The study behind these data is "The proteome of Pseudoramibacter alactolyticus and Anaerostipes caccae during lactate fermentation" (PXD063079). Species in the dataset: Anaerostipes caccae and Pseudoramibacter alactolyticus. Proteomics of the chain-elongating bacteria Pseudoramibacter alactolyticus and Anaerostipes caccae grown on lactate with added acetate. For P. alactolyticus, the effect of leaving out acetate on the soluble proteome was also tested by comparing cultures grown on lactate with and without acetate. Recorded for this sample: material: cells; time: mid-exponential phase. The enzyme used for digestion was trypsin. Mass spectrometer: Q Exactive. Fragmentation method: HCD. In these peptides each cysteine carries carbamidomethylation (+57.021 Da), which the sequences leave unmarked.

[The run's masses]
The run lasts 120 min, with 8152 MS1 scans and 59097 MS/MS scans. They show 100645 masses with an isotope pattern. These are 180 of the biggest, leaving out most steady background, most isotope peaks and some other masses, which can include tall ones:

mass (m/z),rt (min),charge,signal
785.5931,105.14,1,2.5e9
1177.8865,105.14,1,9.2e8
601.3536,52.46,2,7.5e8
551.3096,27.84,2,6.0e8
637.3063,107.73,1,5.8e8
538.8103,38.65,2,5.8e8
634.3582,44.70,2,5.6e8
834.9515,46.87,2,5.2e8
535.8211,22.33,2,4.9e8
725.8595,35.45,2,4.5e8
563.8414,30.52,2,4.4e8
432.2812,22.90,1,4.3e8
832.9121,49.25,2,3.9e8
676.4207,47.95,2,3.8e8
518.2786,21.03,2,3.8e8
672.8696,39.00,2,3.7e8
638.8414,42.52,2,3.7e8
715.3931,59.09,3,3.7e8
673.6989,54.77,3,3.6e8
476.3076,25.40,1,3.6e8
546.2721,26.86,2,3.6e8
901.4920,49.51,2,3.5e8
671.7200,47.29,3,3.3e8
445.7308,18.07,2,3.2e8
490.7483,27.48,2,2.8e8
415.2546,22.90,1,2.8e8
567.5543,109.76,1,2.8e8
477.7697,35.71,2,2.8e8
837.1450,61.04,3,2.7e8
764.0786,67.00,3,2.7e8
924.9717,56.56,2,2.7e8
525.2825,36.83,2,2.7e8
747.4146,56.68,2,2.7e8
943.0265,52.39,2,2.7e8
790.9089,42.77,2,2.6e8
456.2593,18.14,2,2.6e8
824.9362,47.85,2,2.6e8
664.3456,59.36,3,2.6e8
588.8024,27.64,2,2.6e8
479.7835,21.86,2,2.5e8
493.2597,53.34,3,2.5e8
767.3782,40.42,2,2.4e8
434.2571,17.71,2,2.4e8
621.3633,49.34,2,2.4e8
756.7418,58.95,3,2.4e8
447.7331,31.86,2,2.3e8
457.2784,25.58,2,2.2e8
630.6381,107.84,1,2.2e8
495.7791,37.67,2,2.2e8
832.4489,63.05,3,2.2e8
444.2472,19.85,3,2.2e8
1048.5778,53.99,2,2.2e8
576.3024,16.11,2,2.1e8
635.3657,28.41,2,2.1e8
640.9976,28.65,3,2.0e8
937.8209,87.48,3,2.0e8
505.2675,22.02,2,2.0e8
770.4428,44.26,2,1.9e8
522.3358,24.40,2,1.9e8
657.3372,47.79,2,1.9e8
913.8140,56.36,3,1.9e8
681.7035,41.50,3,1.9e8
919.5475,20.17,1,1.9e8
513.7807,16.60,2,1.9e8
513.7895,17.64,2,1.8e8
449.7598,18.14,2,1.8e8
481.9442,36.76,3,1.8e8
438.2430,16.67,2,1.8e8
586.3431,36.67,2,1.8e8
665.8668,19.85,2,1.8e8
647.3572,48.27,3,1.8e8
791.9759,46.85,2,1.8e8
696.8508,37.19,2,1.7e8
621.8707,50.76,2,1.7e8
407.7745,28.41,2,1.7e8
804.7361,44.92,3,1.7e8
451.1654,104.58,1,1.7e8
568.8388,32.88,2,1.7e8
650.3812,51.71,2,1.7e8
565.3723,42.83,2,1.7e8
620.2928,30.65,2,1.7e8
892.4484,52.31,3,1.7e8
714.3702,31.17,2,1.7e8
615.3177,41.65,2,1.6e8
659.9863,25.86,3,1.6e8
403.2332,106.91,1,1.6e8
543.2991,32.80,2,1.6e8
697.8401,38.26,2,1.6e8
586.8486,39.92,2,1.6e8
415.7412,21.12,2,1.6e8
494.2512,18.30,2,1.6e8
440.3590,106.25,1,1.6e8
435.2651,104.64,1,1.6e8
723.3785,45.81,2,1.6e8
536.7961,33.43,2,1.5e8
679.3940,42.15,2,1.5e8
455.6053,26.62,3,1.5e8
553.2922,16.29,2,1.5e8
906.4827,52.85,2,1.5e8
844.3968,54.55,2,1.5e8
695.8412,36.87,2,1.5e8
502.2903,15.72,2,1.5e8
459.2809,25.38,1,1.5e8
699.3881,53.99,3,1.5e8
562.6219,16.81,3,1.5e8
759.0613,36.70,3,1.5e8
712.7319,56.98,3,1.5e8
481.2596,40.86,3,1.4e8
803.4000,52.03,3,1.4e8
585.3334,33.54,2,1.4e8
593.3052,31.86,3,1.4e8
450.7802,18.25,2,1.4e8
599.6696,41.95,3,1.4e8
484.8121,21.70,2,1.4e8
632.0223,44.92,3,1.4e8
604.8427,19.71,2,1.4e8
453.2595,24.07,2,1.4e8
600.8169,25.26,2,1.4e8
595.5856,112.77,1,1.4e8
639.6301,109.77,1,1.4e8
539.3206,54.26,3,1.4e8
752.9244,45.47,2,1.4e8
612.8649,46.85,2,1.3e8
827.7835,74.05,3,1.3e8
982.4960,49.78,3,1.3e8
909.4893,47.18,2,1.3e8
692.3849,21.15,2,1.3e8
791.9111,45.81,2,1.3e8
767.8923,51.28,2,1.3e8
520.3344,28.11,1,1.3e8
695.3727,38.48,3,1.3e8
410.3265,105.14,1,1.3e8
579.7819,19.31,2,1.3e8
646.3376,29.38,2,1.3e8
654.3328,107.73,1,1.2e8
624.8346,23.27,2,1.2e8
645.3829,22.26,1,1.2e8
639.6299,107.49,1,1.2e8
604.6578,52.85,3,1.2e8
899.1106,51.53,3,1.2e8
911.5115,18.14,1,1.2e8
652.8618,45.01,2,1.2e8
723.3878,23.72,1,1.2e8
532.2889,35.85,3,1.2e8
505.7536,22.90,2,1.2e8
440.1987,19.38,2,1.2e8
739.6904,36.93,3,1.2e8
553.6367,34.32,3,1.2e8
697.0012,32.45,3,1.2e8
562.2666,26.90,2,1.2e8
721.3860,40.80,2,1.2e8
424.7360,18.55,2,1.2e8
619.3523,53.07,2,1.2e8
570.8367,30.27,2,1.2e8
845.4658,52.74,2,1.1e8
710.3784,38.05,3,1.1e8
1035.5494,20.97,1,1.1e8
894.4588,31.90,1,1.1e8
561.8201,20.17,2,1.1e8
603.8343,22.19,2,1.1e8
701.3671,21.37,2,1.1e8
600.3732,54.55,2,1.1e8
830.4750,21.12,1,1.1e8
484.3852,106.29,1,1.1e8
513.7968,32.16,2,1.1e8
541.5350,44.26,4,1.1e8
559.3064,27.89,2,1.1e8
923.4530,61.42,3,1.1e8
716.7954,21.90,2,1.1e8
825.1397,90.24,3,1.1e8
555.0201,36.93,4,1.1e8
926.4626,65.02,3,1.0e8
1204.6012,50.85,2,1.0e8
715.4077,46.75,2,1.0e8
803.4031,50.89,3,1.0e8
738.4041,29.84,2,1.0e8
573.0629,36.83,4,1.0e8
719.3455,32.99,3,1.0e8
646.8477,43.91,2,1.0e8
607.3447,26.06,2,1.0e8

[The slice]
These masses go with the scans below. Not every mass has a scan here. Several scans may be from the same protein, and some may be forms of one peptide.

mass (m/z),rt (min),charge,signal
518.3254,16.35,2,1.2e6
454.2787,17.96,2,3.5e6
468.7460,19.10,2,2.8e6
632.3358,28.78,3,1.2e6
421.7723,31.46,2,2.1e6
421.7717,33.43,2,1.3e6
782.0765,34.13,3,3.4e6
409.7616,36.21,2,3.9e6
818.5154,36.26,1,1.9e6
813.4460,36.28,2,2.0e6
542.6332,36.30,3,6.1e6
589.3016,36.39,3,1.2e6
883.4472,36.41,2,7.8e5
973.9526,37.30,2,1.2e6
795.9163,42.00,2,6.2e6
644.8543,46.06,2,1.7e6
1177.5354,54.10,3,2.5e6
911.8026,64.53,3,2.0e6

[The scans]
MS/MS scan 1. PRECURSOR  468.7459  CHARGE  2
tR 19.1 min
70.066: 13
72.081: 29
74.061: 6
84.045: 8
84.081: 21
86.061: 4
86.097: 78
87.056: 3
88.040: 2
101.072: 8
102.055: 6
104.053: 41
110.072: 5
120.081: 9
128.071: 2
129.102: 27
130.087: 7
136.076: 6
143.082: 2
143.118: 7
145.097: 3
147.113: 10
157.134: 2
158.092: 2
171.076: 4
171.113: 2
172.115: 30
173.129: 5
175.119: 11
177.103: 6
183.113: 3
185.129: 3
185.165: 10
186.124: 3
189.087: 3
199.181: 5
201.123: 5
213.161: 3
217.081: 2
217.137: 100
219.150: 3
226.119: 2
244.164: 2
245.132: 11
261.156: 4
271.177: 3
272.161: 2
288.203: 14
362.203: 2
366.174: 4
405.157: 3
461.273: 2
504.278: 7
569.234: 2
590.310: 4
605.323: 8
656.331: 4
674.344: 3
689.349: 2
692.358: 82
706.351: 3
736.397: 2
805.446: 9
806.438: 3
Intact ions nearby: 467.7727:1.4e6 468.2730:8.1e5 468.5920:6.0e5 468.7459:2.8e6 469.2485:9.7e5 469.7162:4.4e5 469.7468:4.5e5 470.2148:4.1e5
Peptide call: MISTSEIR
Assignment confidence: 99%
Protein: Aspartokinase (ANACAC_03244, B0MH07, Anaerostipes caccae)
Peaks accounted for:
70.066: 13 n/a
72.081: 29 n/a
74.061: 6 immonium T
84.045: 8 immonium E-H2O
84.081: 21 n/a
86.061: 4 n/a
86.097: 78 immonium L/I
87.056: 3 n/a
88.040: 2 n/a
101.072: 8 n/a
102.055: 6 immonium E
104.053: 41 immonium M
110.072: 5 n/a
120.081: 9 n/a
128.071: 2 n/a
129.102: 27 n/a
130.087: 7 n/a
136.076: 6 n/a
143.082: 2 n/a
143.118: 7 n/a
145.097: 3 n/a
147.113: 10 n/a
157.134: 2 n/a
158.092: 2 y1-NH3
171.076: 4 int. ST-H2O
171.113: 2 n/a
172.115: 30 n/a
173.129: 5 int. IS-CO
175.119: 11 y1
177.103: 6 n/a
183.113: 3 int. IS-H2O
185.129: 3 n/a
185.165: 10 n/a
186.124: 3 n/a
189.087: 3 int. ST
199.181: 5 n/a
201.123: 5 int. IS
213.161: 3 n/a
217.081: 2 int. SE
217.137: 100 a2
219.150: 3 n/a
226.119: 2 n/a
244.164: 2 n/a
245.132: 11 b2
261.156: 4 n/a
271.177: 3 y2-NH3
272.161: 2 n/a
288.203: 14 y2
362.203: 2 n/a
366.174: 4 n/a
405.157: 3 n/a
461.273: 2 n/a
504.278: 7 y4
569.234: 2 n/a
590.310: 4 n/a
605.323: 8 y5
656.331: 4 n/a
674.344: 3 y6-H2O
689.349: 2 n/a
692.358: 82 y6
706.351: 3 n/a
736.397: 2 n/a
805.446: 9 y7
806.438: 3 n/a

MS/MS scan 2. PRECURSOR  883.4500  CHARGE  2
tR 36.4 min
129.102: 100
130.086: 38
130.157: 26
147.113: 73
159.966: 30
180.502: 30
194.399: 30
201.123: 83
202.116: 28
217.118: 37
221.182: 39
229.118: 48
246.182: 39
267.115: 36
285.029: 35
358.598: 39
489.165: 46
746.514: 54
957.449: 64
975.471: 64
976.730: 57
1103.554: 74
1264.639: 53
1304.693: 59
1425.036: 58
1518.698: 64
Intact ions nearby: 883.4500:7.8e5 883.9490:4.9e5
Peptide call: DISFTVKEDDADLAVK
Assignment confidence: 90%
Protein: Aspartokinase (ANACAC_03244, B0MH07, Anaerostipes caccae)
Peaks accounted for:
129.102: 100 y1-H2O
130.086: 38 y1-NH3
130.157: 26 n/a
147.113: 73 y1
159.966: 30 n/a
180.502: 30 n/a
194.399: 30 n/a
201.123: 83 a2
202.116: 28 n/a
217.118: 37 n/a
221.182: 39 n/a
229.118: 48 b2
246.182: 39 y2
267.115: 36 n/a
285.029: 35 n/a
358.598: 39 n/a
489.165: 46 n/a
746.514: 54 n/a
957.449: 64 y9-H2O
975.471: 64 y9
976.730: 57 n/a
1103.554: 74 y10
1264.639: 53 n/a
1304.693: 59 n/a
1425.036: 58 n/a
1518.698: 64 n/a

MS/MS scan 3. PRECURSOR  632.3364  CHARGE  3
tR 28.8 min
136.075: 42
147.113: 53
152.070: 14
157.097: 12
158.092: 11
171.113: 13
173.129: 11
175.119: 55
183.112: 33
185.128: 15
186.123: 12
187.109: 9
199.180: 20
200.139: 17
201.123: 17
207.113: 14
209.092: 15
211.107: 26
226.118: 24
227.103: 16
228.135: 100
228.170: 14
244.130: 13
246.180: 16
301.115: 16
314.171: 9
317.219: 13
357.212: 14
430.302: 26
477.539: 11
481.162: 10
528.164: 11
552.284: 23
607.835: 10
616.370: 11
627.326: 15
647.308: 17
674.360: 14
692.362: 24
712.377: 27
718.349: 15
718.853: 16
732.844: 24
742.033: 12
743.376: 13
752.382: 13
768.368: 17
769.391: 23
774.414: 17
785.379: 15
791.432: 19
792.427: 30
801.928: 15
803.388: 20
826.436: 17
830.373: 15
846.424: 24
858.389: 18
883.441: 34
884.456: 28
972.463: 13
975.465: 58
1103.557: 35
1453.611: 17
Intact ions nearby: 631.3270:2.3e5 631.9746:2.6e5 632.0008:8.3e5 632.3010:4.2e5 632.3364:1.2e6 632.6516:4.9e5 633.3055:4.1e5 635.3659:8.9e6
Peptide call: KDISFTVKEDDADLAVK as its M+1 isotope
Assignment confidence: 99%
Protein: Aspartokinase (ANACAC_03244, B0MH07, Anaerostipes caccae)
Peaks accounted for:
136.075: 42 n/a
147.113: 53 y1
152.070: 14 n/a
157.097: 12 n/a
158.092: 11 n/a
171.113: 13 n/a
173.129: 11 n/a
175.119: 55 n/a
183.112: 33 n/a
185.128: 15 n/a
186.123: 12 n/a
187.109: 9 n/a
199.180: 20 n/a
200.139: 17 n/a
201.123: 17 n/a
207.113: 14 n/a
209.092: 15 n/a
211.107: 26 n/a
226.118: 24 b2-H2O
227.103: 16 b2-NH3
228.135: 100 n/a
228.170: 14 y2-H2O
244.130: 13 b2
246.180: 16 y2
301.115: 16 n/a
314.171: 9 n/a
317.219: 13 y3
357.212: 14 b3
430.302: 26 y4
477.539: 11 n/a
481.162: 10 n/a
528.164: 11 n/a
552.284: 23 y10^2
607.835: 10 n/a
616.370: 11 y6
627.326: 15 n/a
647.308: 17 n/a
674.360: 14 b6-H2O
692.362: 24 b6
712.377: 27 n/a
718.349: 15 n/a
718.853: 16 n/a
732.844: 24 b13^2
742.033: 12 n/a
743.376: 13 n/a
752.382: 13 n/a
768.368: 17 n/a
769.391: 23 y14^2
774.414: 17 b7-NH3
785.379: 15 n/a
791.432: 19 b7
792.427: 30 n/a
801.928: 15 n/a
803.388: 20 n/a
826.436: 17 n/a
830.373: 15 n/a
846.424: 24 y8
858.389: 18 n/a
883.441: 34 y16^2
884.456: 28 n/a
972.463: 13 n/a
975.465: 58 y9
1103.557: 35 y10
1453.611: 17 n/a

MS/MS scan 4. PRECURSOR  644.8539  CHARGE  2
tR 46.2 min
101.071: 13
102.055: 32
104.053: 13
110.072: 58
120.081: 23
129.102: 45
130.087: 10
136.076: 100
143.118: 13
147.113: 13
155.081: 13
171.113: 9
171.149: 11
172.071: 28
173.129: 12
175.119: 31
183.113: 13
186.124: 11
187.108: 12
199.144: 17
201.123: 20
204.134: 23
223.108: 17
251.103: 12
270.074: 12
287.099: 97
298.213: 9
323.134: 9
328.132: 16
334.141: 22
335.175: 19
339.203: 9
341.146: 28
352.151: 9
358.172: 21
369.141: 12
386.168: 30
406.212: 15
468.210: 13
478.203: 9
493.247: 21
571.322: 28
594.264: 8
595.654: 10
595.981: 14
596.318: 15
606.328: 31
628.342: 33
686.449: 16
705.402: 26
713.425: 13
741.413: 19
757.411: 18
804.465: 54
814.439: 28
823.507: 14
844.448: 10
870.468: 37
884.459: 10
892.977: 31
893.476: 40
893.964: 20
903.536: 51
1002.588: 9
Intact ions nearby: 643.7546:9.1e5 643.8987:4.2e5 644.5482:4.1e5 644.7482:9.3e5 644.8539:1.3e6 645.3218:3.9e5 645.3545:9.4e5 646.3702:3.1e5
Peptide call: GNDVVVVLSAMGK
Assignment confidence: 99%
Protein: Aspartokinase (ANACAC_03244, B0MH07, Anaerostipes caccae)
Peaks accounted for:
101.071: 13 n/a
102.055: 32 n/a
104.053: 13 immonium M
110.072: 58 n/a
120.081: 23 n/a
129.102: 45 y1-H2O
130.087: 10 y1-NH3
136.076: 100 n/a
143.118: 13 n/a
147.113: 13 y1
155.081: 13 n/a
171.113: 9 n/a
171.149: 11 n/a
172.071: 28 b2
173.129: 12 n/a
175.119: 31 n/a
183.113: 13 n/a
186.124: 11 y2-H2O
187.108: 12 y2-NH3
199.144: 17 n/a
201.123: 20 n/a
204.134: 23 y2
223.108: 17 n/a
251.103: 12 n/a
270.074: 12 b3-NH3
287.099: 97 b3
298.213: 9 int. VVV
323.134: 9 n/a
328.132: 16 n/a
334.141: 22 n/a
335.175: 19 y3
339.203: 9 n/a
341.146: 28 n/a
352.151: 9 n/a
358.172: 21 a4
369.141: 12 b4-NH3
386.168: 30 b4
406.212: 15 y4
468.210: 13 b5-NH3
478.203: 9 n/a
493.247: 21 y5
571.322: 28 n/a
594.264: 8 n/a
595.654: 10 n/a
595.981: 14 n/a
596.318: 15 n/a
606.328: 31 y6
628.342: 33 n/a
686.449: 16 n/a
705.402: 26 y7
713.425: 13 n/a
741.413: 19 n/a
757.411: 18 n/a
804.465: 54 y8
814.439: 28 n/a
823.507: 14 n/a
844.448: 10 n/a
870.468: 37 n/a
884.459: 10 n/a
892.977: 31 n/a
893.476: 40 n/a
893.964: 20 n/a
903.536: 51 y9
1002.588: 9 n/a

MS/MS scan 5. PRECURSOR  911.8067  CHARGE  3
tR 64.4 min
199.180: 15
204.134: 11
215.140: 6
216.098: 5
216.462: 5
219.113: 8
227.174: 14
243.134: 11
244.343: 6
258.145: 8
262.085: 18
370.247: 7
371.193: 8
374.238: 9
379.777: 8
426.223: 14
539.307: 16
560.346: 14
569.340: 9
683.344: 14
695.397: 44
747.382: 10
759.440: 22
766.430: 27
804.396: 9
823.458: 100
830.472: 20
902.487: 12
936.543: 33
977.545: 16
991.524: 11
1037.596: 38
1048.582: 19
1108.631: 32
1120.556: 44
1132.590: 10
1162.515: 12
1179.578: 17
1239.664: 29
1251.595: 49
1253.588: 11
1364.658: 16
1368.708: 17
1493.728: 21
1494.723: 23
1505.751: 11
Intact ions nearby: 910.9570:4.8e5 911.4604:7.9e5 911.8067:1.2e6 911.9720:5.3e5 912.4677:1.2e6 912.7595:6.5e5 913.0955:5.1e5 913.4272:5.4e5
Peptide call: KLQEITYDEMLEMATLGAGVLHNR as its M+1 isotope
Assignment confidence: 90%
Protein: Aspartokinase (ANACAC_03244, B0MH07, Anaerostipes caccae)
Peaks accounted for:
199.180: 15 n/a
204.134: 11 n/a
215.140: 6 int. IT
216.098: 5 n/a
216.462: 5 n/a
219.113: 8 n/a
227.174: 14 n/a
243.134: 11 int. EI
244.343: 6 n/a
258.145: 8 n/a
262.085: 18 n/a
370.247: 7 b3
371.193: 8 int. LQE
374.238: 9 n/a
379.777: 8 n/a
426.223: 14 y3
539.307: 16 y4
560.346: 14 n/a
569.340: 9 n/a
683.344: 14 n/a
695.397: 44 y6
747.382: 10 n/a
759.440: 22 n/a
766.430: 27 y7
804.396: 9 n/a
823.458: 100 y8
830.472: 20 n/a
902.487: 12 n/a
936.543: 33 y9
977.545: 16 n/a
991.524: 11 b8
1037.596: 38 y10
1048.582: 19 n/a
1108.631: 32 y11
1120.556: 44 b9
1132.590: 10 n/a
1162.515: 12 n/a
1179.578: 17 n/a
1239.664: 29 y12
1251.595: 49 b10
1253.588: 11 n/a
1364.658: 16 n/a
1368.708: 17 y13
1493.728: 21 b12
1494.723: 23 b12+i
1505.751: 11 n/a

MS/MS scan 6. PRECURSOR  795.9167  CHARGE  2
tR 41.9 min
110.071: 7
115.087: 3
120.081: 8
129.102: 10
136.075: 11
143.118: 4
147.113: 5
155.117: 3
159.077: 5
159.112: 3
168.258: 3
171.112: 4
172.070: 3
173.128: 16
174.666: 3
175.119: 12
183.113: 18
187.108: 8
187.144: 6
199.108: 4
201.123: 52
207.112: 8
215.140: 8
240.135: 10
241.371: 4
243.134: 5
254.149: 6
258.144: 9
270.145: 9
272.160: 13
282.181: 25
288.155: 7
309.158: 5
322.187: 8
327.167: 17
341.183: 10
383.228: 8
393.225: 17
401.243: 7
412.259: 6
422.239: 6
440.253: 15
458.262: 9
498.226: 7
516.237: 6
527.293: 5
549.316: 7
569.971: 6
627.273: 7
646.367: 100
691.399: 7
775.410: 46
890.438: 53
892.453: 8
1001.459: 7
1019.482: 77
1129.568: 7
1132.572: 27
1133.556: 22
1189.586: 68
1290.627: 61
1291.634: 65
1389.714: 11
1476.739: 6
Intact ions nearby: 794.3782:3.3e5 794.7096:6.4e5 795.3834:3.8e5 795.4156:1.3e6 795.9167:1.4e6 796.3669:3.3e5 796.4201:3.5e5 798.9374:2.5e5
Peptide call: ISVTGLEDEPGVAFR as its M+1 isotope
Assignment confidence: 99%
Protein: Aspartokinase (ANACAC_03244, B0MH07, Anaerostipes caccae)
Peaks accounted for:
110.071: 7 n/a
115.087: 3 n/a
120.081: 8 immonium F
129.102: 10 n/a
136.075: 11 n/a
143.118: 4 int. GL-CO
147.113: 5 n/a
155.117: 3 n/a
159.077: 5 int. TG
159.112: 3 int. SV-CO
168.258: 3 n/a
171.112: 4 int. GL
172.070: 3 n/a
173.128: 16 a2
174.666: 3 n/a
175.119: 12 y1
183.113: 18 b2-H2O
187.108: 8 int. SV
187.144: 6 n/a
199.108: 4 n/a
201.123: 52 b2
207.112: 8 n/a
215.140: 8 int. LE-CO
240.135: 10 int. VTG-H2O
241.371: 4 n/a
243.134: 5 int. LE
254.149: 6 int. PGV
258.144: 9 int. VTG
270.145: 9 int. SVT-H2O
272.160: 13 int. TGL
282.181: 25 b3-H2O
288.155: 7 int. SVT
309.158: 5 n/a
322.187: 8 y2
327.167: 17 n/a
341.183: 10 n/a
383.228: 8 b4-H2O
393.225: 17 y3
401.243: 7 b4
412.259: 6 n/a
422.239: 6 n/a
440.253: 15 b5-H2O
458.262: 9 b5
498.226: 7 n/a
516.237: 6 n/a
527.293: 5 n/a
549.316: 7 y5
569.971: 6 n/a
627.273: 7 n/a
646.367: 100 y6
691.399: 7 n/a
775.410: 46 y7
890.438: 53 y8
892.453: 8 n/a
1001.459: 7 y9-H2O
1019.482: 77 y9
1129.568: 7 n/a
1132.572: 27 y10
1133.556: 22 n/a
1189.586: 68 y11
1290.627: 61 y12
1291.634: 65 y12+i
1389.714: 11 y13
1476.739: 6 y14

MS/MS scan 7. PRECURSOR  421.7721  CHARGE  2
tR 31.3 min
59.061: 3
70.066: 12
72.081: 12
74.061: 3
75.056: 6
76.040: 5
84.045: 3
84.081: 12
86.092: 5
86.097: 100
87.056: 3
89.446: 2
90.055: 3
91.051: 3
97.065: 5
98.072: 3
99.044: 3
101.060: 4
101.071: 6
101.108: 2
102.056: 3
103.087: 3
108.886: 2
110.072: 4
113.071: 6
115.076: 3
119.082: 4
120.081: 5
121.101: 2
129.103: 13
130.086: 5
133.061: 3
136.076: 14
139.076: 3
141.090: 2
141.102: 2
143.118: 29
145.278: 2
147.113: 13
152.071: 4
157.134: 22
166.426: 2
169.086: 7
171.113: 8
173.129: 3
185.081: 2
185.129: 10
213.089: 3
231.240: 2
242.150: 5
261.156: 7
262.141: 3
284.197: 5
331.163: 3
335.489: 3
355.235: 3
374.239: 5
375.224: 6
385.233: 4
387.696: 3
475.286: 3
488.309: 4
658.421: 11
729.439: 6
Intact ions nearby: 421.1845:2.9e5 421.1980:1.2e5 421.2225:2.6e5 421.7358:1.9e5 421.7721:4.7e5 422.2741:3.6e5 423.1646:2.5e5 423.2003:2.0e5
Peptide call: GLAIEVLK
Assignment confidence: 75%
Competing matches: something else [25%]
Protein: Cof-like hydrolase (ANACAC_01797, B0ME04, Anaerostipes caccae), if the peptide is right
Peaks accounted for:
59.061: 3 n/a
70.066: 12 n/a
72.081: 12 immonium V
74.061: 3 n/a
75.056: 6 n/a
76.040: 5 n/a
84.045: 3 immonium E-H2O
84.081: 12 immonium K-NH3
86.092: 5 n/a
86.097: 100 immonium L/I
87.056: 3 n/a
89.446: 2 n/a
90.055: 3 n/a
91.051: 3 n/a
97.065: 5 n/a
98.072: 3 n/a
99.044: 3 n/a
101.060: 4 n/a
101.071: 6 n/a
101.108: 2 immonium K
102.056: 3 immonium E
103.087: 3 n/a
108.886: 2 n/a
110.072: 4 n/a
113.071: 6 n/a
115.076: 3 n/a
119.082: 4 n/a
120.081: 5 n/a
121.101: 2 n/a
129.103: 13 y1-H2O
130.086: 5 y1-NH3
133.061: 3 n/a
136.076: 14 n/a
139.076: 3 n/a
141.090: 2 n/a
141.102: 2 n/a
143.118: 29 a2
145.278: 2 n/a
147.113: 13 y1
152.071: 4 n/a
157.134: 22 n/a
166.426: 2 n/a
169.086: 7 n/a
171.113: 8 b2
173.129: 3 n/a
185.081: 2 n/a
185.129: 10 n/a
213.089: 3 n/a
231.240: 2 n/a
242.150: 5 b3
261.156: 7 n/a
262.141: 3 n/a
284.197: 5 n/a
331.163: 3 n/a
335.489: 3 n/a
355.235: 3 b4
374.239: 5 n/a
375.224: 6 n/a
385.233: 4 n/a
387.696: 3 n/a
475.286: 3 n/a
488.309: 4 y4
658.421: 11 n/a
729.439: 6 n/a

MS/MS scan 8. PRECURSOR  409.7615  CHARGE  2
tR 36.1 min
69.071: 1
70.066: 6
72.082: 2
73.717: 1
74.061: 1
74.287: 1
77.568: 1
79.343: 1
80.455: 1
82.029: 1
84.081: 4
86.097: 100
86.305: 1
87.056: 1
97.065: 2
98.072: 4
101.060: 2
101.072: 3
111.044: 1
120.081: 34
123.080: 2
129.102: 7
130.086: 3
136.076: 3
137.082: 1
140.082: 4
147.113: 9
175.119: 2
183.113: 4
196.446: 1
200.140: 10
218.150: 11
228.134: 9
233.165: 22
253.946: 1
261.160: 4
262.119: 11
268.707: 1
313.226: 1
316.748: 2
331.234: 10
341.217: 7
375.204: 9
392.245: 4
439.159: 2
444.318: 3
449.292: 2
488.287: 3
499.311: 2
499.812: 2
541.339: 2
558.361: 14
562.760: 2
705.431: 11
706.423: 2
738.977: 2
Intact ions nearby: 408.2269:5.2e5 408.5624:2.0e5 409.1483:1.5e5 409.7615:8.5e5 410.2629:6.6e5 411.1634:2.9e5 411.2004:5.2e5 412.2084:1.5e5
Peptide call: LFNILAK
Assignment confidence: 99%
Protein: Aspartokinase (ANACAC_03244, B0MH07, Anaerostipes caccae)
Peaks accounted for:
69.071: 1 n/a
70.066: 6 n/a
72.082: 2 n/a
73.717: 1 n/a
74.061: 1 n/a
74.287: 1 n/a
77.568: 1 n/a
79.343: 1 n/a
80.455: 1 n/a
82.029: 1 n/a
84.081: 4 immonium K-NH3
86.097: 100 immonium L/I
86.305: 1 n/a
87.056: 1 immonium N
97.065: 2 n/a
98.072: 4 n/a
101.060: 2 n/a
101.072: 3 n/a
111.044: 1 n/a
120.081: 34 immonium F
123.080: 2 n/a
129.102: 7 y1-H2O
130.086: 3 y1-NH3
136.076: 3 n/a
137.082: 1 n/a
140.082: 4 n/a
147.113: 9 y1
175.119: 2 n/a
183.113: 4 n/a
196.446: 1 n/a
200.140: 10 y2-H2O
218.150: 11 y2
228.134: 9 int. NI
233.165: 22 a2
253.946: 1 n/a
261.160: 4 b2
262.119: 11 int. FN
268.707: 1 n/a
313.226: 1 y3-H2O
316.748: 2 n/a
331.234: 10 y3
341.217: 7 int. NIL
375.204: 9 b3
392.245: 4 n/a
439.159: 2 n/a
444.318: 3 y4
449.292: 2 n/a
488.287: 3 b4
499.311: 2 n/a
499.812: 2 n/a
541.339: 2 y5-NH3
558.361: 14 y5
562.760: 2 n/a
705.431: 11 y6
706.423: 2 n/a
738.977: 2 n/a

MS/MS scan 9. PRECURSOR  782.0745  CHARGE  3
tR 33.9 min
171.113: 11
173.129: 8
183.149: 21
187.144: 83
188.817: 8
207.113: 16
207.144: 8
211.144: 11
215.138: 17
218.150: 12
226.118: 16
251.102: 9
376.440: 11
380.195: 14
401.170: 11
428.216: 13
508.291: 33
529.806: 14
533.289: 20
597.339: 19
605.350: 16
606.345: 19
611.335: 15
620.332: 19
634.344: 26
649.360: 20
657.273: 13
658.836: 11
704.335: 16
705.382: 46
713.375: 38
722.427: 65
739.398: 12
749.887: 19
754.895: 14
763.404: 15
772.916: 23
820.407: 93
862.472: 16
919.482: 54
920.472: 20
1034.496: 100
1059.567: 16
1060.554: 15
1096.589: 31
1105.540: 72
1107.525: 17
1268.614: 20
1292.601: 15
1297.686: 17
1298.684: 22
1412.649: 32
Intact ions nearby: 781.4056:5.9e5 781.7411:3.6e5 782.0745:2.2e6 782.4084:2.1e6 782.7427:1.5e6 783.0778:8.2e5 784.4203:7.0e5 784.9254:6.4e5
Peptide call: TIKEHLPLGSYADVDATTDVAK
Assignment confidence: 99%
Protein: Aspartokinase (ANACAC_03244, B0MH07, Anaerostipes caccae)
Peaks accounted for:
171.113: 11 int. LG
173.129: 8 n/a
183.149: 21 int. LP-CO
187.144: 83 a2
188.817: 8 n/a
207.113: 16 n/a
207.144: 8 n/a
211.144: 11 int. LP
215.138: 17 b2
218.150: 12 y2
226.118: 16 n/a
251.102: 9 int. SY
376.440: 11 n/a
380.195: 14 int. EHL
401.170: 11 int. ADVD
428.216: 13 n/a
508.291: 33 int. IKEH
529.806: 14 b10-H2O^2
533.289: 20 y5
597.339: 19 n/a
605.350: 16 n/a
606.345: 19 n/a
611.335: 15 b11-H2O^2
620.332: 19 b11^2
634.344: 26 y6
649.360: 20 n/a
657.273: 13 n/a
658.836: 11 n/a
704.335: 16 n/a
705.382: 46 y7
713.375: 38 b13^2
722.427: 65 b6
739.398: 12 n/a
749.887: 19 n/a
754.895: 14 n/a
763.404: 15 n/a
772.916: 23 n/a
820.407: 93 y8
862.472: 16 n/a
919.482: 54 y9
920.472: 20 n/a
1034.496: 100 y10
1059.567: 16 b10-NH3
1060.554: 15 n/a
1096.589: 31 n/a
1105.540: 72 y11
1107.525: 17 n/a
1268.614: 20 y12
1292.601: 15 n/a
1297.686: 17 n/a
1298.684: 22 n/a
1412.649: 32 y14

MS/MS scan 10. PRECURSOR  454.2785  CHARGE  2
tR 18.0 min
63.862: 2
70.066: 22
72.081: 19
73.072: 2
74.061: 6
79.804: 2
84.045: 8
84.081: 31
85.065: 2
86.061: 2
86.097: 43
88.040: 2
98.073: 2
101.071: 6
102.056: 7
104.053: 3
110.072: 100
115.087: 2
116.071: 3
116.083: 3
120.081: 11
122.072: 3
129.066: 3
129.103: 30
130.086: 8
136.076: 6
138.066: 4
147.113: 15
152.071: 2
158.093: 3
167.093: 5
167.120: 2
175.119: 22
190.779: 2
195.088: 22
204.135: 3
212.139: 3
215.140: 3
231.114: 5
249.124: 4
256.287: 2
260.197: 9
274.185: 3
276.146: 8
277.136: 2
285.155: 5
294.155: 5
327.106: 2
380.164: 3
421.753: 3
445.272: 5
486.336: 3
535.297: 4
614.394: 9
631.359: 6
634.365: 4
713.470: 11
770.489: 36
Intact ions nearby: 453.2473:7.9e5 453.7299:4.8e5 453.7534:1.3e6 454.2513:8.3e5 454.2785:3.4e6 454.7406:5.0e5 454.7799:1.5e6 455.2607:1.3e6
Peptide call: HGVQLVVR
Assignment confidence: 99%
Protein: Aspartokinase (ANACAC_03244, B0MH07, Anaerostipes caccae)
Peaks accounted for:
63.862: 2 n/a
70.066: 22 n/a
72.081: 19 immonium V
73.072: 2 n/a
74.061: 6 n/a
79.804: 2 n/a
84.045: 8 immonium Q-NH3
84.081: 31 n/a
85.065: 2 n/a
86.061: 2 n/a
86.097: 43 immonium L/I
88.040: 2 n/a
98.073: 2 n/a
101.071: 6 immonium Q
102.056: 7 n/a
104.053: 3 n/a
110.072: 100 immonium H
115.087: 2 n/a
116.071: 3 n/a
116.083: 3 n/a
120.081: 11 n/a
122.072: 3 n/a
129.066: 3 n/a
129.103: 30 n/a
130.086: 8 n/a
136.076: 6 n/a
138.066: 4 n/a
147.113: 15 n/a
152.071: 2 n/a
158.093: 3 y1-NH3
167.093: 5 a2
167.120: 2 n/a
175.119: 22 y1
190.779: 2 n/a
195.088: 22 b2
204.135: 3 n/a
212.139: 3 n/a
215.140: 3 n/a
231.114: 5 n/a
249.124: 4 n/a
256.287: 2 n/a
260.197: 9 n/a
274.185: 3 y2
276.146: 8 b3-H2O
277.136: 2 n/a
285.155: 5 int. GVQ
294.155: 5 b3
327.106: 2 n/a
380.164: 3 n/a
421.753: 3 n/a
445.272: 5 precursor-H2O^2
486.336: 3 y4
535.297: 4 b5
614.394: 9 y5
631.359: 6 n/a
634.365: 4 b6
713.470: 11 y6
770.489: 36 y7

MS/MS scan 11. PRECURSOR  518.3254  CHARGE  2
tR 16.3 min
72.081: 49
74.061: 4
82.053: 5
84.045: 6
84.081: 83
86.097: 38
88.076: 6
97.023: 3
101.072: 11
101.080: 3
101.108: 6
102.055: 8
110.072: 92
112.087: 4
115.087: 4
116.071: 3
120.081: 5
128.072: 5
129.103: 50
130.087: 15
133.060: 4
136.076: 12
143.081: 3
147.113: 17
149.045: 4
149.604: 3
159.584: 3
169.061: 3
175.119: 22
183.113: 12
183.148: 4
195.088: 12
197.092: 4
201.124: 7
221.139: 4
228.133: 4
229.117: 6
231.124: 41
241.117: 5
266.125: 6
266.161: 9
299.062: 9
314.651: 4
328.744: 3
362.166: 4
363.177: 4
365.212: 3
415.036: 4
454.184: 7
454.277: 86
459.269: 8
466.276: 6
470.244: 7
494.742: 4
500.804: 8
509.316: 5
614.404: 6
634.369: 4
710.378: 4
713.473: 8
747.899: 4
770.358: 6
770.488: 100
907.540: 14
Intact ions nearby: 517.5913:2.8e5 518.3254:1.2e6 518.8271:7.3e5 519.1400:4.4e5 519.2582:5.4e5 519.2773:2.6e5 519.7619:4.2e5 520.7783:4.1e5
Relative to scan 10, the neutral mass is about 128.09 Da heavier. Recurring here: scan 10's y1, y5, y6 and y7.
Peptide call: KHGVQLVVR
Assignment confidence: 99%
Protein: Aspartokinase (ANACAC_03244, B0MH07, Anaerostipes caccae)
Peaks accounted for:
72.081: 49 immonium V
74.061: 4 n/a
82.053: 5 n/a
84.045: 6 immonium Q-NH3
84.081: 83 immonium K-NH3
86.097: 38 immonium L/I
88.076: 6 n/a
97.023: 3 n/a
101.072: 11 immonium Q
101.080: 3 n/a
101.108: 6 a1
102.055: 8 n/a
110.072: 92 immonium H
112.087: 4 immonium R-NH3
115.087: 4 n/a
116.071: 3 n/a
120.081: 5 n/a
128.072: 5 n/a
129.103: 50 n/a
130.087: 15 n/a
133.060: 4 n/a
136.076: 12 n/a
143.081: 3 n/a
147.113: 17 n/a
149.045: 4 n/a
149.604: 3 n/a
159.584: 3 n/a
169.061: 3 n/a
175.119: 22 y1
183.113: 12 n/a
183.148: 4 n/a
195.088: 12 int. HG
197.092: 4 n/a
201.124: 7 n/a
221.139: 4 n/a
228.133: 4 int. VQ
229.117: 6 n/a
231.124: 41 n/a
241.117: 5 n/a
266.125: 6 n/a
266.161: 9 b2
299.062: 9 n/a
314.651: 4 n/a
328.744: 3 n/a
362.166: 4 n/a
363.177: 4 n/a
365.212: 3 n/a
415.036: 4 n/a
454.184: 7 n/a
454.277: 86 y8^2
459.269: 8 n/a
466.276: 6 n/a
470.244: 7 n/a
494.742: 4 n/a
500.804: 8 n/a
509.316: 5 precursor-H2O^2
614.404: 6 y5
634.369: 4 n/a
710.378: 4 n/a
713.473: 8 y6
747.899: 4 n/a
770.358: 6 n/a
770.488: 100 y7
907.540: 14 y8

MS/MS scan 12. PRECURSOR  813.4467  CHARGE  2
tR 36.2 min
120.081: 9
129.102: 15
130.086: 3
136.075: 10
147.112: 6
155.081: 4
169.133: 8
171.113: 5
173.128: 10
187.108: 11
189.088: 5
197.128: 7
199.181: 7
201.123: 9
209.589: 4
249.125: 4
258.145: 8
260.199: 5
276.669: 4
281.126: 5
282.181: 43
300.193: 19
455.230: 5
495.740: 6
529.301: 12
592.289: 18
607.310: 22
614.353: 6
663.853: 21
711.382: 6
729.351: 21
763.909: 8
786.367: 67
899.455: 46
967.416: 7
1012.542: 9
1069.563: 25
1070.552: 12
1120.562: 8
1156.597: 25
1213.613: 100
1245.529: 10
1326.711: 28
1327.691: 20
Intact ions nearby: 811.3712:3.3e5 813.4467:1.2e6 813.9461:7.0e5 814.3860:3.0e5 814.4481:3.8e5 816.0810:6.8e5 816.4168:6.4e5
Peptide call: VSIIGSGLIGHSGMAAR
Assignment confidence: 99%
Protein: Aspartokinase (ANACAC_03244, B0MH07, Anaerostipes caccae)
Peaks accounted for:
120.081: 9 n/a
129.102: 15 n/a
130.086: 3 n/a
136.075: 10 n/a
147.112: 6 n/a
155.081: 4 n/a
169.133: 8 n/a
171.113: 5 int. IG
173.128: 10 int. SI-CO
187.108: 11 b2
189.088: 5 n/a
197.128: 7 n/a
199.181: 7 n/a
201.123: 9 int. SI
209.589: 4 n/a
249.125: 4 n/a
258.145: 8 int. IGS
260.199: 5 n/a
276.669: 4 n/a
281.126: 5 n/a
282.181: 43 b3-H2O
300.193: 19 b3
455.230: 5 n/a
495.740: 6 n/a
529.301: 12 n/a
592.289: 18 y6
607.310: 22 y13^2
614.353: 6 b7
663.853: 21 y14^2
711.382: 6 y15-H2O^2
729.351: 21 y7
763.909: 8 y16^2
786.367: 67 y8
899.455: 46 y9
967.416: 7 n/a
1012.542: 9 y10
1069.563: 25 y11
1070.552: 12 n/a
1120.562: 8 n/a
1156.597: 25 y12
1213.613: 100 y13
1245.529: 10 n/a
1326.711: 28 y14
1327.691: 20 n/a

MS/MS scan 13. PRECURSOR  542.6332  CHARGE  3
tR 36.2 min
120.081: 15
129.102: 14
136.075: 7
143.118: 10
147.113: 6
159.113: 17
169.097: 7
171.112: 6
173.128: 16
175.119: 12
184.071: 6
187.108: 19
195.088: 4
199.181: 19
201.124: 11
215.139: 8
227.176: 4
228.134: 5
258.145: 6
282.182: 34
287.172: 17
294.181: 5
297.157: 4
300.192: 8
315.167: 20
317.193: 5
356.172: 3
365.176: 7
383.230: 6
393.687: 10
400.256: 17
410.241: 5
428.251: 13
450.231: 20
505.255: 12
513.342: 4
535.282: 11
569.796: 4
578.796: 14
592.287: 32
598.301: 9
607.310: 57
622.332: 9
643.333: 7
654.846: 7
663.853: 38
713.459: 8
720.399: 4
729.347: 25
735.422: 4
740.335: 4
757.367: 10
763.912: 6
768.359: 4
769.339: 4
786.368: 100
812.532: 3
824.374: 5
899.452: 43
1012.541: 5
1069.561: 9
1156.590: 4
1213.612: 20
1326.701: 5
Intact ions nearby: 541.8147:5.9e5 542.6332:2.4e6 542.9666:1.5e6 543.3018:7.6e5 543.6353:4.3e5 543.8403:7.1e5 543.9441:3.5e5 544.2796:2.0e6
The same neutral mass as scan 12, in a different charge state and at about the same time. Shared peaks include that scan's y10, y11, y12, y13, y13^2, y14, y14^2 and y16^2.
Peptide call: VSIIGSGLIGHSGMAAR
Assignment confidence: 99%
Protein: Aspartokinase (ANACAC_03244, B0MH07, Anaerostipes caccae)
Peaks accounted for:
120.081: 15 n/a
129.102: 14 n/a
136.075: 7 n/a
143.118: 10 int. IG-CO
147.113: 6 n/a
159.113: 17 a2
169.097: 7 b2-H2O
171.112: 6 int. IG
173.128: 16 int. SI-CO
175.119: 12 y1
184.071: 6 n/a
187.108: 19 b2
195.088: 4 int. GH
199.181: 19 int. II-CO
201.124: 11 int. SI
215.139: 8 n/a
227.176: 4 int. II
228.134: 5 n/a
258.145: 6 int. IGS
282.182: 34 b3-H2O
287.172: 17 n/a
294.181: 5 n/a
297.157: 4 n/a
300.192: 8 b3
315.167: 20 int. IGSG
317.193: 5 y3
356.172: 3 y7-H2O^2
365.176: 7 y7^2
383.230: 6 n/a
393.687: 10 y8^2
400.256: 17 n/a
410.241: 5 n/a
428.251: 13 n/a
450.231: 20 y9^2
505.255: 12 y5
513.342: 4 n/a
535.282: 11 y11^2
569.796: 4 y12-H2O^2
578.796: 14 y12^2
592.287: 32 y6
598.301: 9 y13-H2O^2
607.310: 57 y13^2
622.332: 9 n/a
643.333: 7 n/a
654.846: 7 y14-H2O^2
663.853: 38 y14^2
713.459: 8 n/a
720.399: 4 y15^2
729.347: 25 y7
735.422: 4 n/a
740.335: 4 n/a
757.367: 10 n/a
763.912: 6 y16^2
768.359: 4 y8-H2O
769.339: 4 y8-NH3
786.368: 100 y8
812.532: 3 n/a
824.374: 5 n/a
899.452: 43 y9
1012.541: 5 y10
1069.561: 9 y11
1156.590: 4 y12
1213.612: 20 y13
1326.701: 5 y14

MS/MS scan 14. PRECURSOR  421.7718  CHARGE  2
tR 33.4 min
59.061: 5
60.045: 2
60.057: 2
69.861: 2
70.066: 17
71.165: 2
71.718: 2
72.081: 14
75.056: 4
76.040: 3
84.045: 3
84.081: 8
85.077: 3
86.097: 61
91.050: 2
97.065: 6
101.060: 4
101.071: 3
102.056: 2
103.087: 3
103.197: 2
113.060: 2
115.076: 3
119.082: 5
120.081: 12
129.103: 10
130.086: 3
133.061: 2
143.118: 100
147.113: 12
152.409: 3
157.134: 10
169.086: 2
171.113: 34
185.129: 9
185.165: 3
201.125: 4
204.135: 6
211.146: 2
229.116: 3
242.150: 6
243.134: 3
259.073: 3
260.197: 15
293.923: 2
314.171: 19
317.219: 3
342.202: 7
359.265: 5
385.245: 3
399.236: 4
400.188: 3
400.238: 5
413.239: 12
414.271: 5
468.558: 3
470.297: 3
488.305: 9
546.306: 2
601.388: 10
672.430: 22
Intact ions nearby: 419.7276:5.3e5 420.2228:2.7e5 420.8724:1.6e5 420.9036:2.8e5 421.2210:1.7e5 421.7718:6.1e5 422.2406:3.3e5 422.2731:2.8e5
Peptide call: GLAIEVLK
Assignment confidence: 99%
Protein: Cof-like hydrolase (ANACAC_01797, B0ME04, Anaerostipes caccae)
Peaks accounted for:
59.061: 5 n/a
60.045: 2 n/a
60.057: 2 n/a
69.861: 2 n/a
70.066: 17 n/a
71.165: 2 n/a
71.718: 2 n/a
72.081: 14 immonium V
75.056: 4 n/a
76.040: 3 n/a
84.045: 3 immonium E-H2O
84.081: 8 immonium K-NH3
85.077: 3 n/a
86.097: 61 immonium L/I
91.050: 2 n/a
97.065: 6 n/a
101.060: 4 n/a
101.071: 3 n/a
102.056: 2 immonium E
103.087: 3 n/a
103.197: 2 n/a
113.060: 2 n/a
115.076: 3 n/a
119.082: 5 n/a
120.081: 12 n/a
129.103: 10 y1-H2O
130.086: 3 y1-NH3
133.061: 2 n/a
143.118: 100 a2
147.113: 12 y1
152.409: 3 n/a
157.134: 10 int. LA-CO
169.086: 2 n/a
171.113: 34 b2
185.129: 9 int. LA
185.165: 3 n/a
201.125: 4 int. EV-CO
204.135: 6 n/a
211.146: 2 n/a
229.116: 3 int. EV
242.150: 6 b3
243.134: 3 int. IE
259.073: 3 n/a
260.197: 15 y2
293.923: 2 n/a
314.171: 19 int. AIE
317.219: 3 n/a
342.202: 7 int. IEV
359.265: 5 y3
385.245: 3 n/a
399.236: 4 n/a
400.188: 3 n/a
400.238: 5 n/a
413.239: 12 int. AIEV
414.271: 5 n/a
468.558: 3 n/a
470.297: 3 y4-H2O
488.305: 9 y4
546.306: 2 n/a
601.388: 10 y5
672.430: 22 y6

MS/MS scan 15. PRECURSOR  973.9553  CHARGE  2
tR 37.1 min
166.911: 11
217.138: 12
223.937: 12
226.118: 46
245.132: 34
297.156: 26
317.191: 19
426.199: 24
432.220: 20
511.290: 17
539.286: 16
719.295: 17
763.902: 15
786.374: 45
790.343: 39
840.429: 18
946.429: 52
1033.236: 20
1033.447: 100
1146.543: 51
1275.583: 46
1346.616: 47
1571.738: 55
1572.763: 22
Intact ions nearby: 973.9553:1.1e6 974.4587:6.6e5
Peptide call: IMMPQAEISGVAGDDDAAR
Assignment confidence: 99%
Protein: Aspartokinase (ANACAC_03244, B0MH07, Anaerostipes caccae)
Peaks accounted for:
166.911: 11 n/a
217.138: 12 a2
223.937: 12 n/a
226.118: 46 int. PQ
245.132: 34 b2
297.156: 26 int. PQA
317.191: 19 y3
426.199: 24 int. PQAE
432.220: 20 y4
511.290: 17 n/a
539.286: 16 int. PQAEI
719.295: 17 y7
763.902: 15 n/a
786.374: 45 y16^2
790.343: 39 y8
840.429: 18 n/a
946.429: 52 y10
1033.236: 20 n/a
1033.447: 100 y11
1146.543: 51 y12
1275.583: 46 y13
1346.616: 47 y14
1571.738: 55 y16
1572.763: 22 n/a

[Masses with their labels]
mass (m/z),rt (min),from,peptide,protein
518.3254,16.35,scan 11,KHGVQLVVR,Aspartokinase (B0MH07)
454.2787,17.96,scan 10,HGVQLVVR,Aspartokinase (B0MH07)
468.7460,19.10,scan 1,MISTSEIR,Aspartokinase (B0MH07)
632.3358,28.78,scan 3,KDISFTVKEDDADLAVK as its M+1 isotope,Aspartokinase (B0MH07)
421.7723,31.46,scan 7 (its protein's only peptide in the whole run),GLAIEVLK (uncertain),"Cof-like hydrolase (B0ME04), if the peptide is right (rests on one peptide)"
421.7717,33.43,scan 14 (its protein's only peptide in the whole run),GLAIEVLK,Cof-like hydrolase (B0ME04) (rests on one peptide)
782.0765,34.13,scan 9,TIKEHLPLGSYADVDATTDVAK,Aspartokinase (B0MH07)
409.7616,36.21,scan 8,LFNILAK,Aspartokinase (B0MH07)
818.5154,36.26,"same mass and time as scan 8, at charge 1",LFNILAK,Aspartokinase (B0MH07)
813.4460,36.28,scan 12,VSIIGSGLIGHSGMAAR,Aspartokinase (B0MH07)
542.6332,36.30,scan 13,VSIIGSGLIGHSGMAAR,Aspartokinase (B0MH07)
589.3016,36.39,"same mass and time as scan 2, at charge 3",DISFTVKEDDADLAVK,Aspartokinase (B0MH07)
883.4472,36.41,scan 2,DISFTVKEDDADLAVK,Aspartokinase (B0MH07)
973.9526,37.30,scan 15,IMMPQAEISGVAGDDDAAR,Aspartokinase (B0MH07)
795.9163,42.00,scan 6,ISVTGLEDEPGVAFR as its M+1 isotope,Aspartokinase (B0MH07)
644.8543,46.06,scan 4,GNDVVVVLSAMGK,Aspartokinase (B0MH07)
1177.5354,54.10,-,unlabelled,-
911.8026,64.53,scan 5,KLQEITYDEMLEMATLGAGVLHNR as its M+1 isotope,Aspartokinase (B0MH07)

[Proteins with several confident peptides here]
- Scans 1, 2, 3, 4, 5, 6, 8, 9, 10, 11, 12, 13 and 15: 12 peptides of Aspartokinase (ANACAC_03244, B0MH07, Anaerostipes caccae). These scans cover residues 32-44, 190-213, 220-228, 243-283, 301-356 and 370-377 of its 400 residues.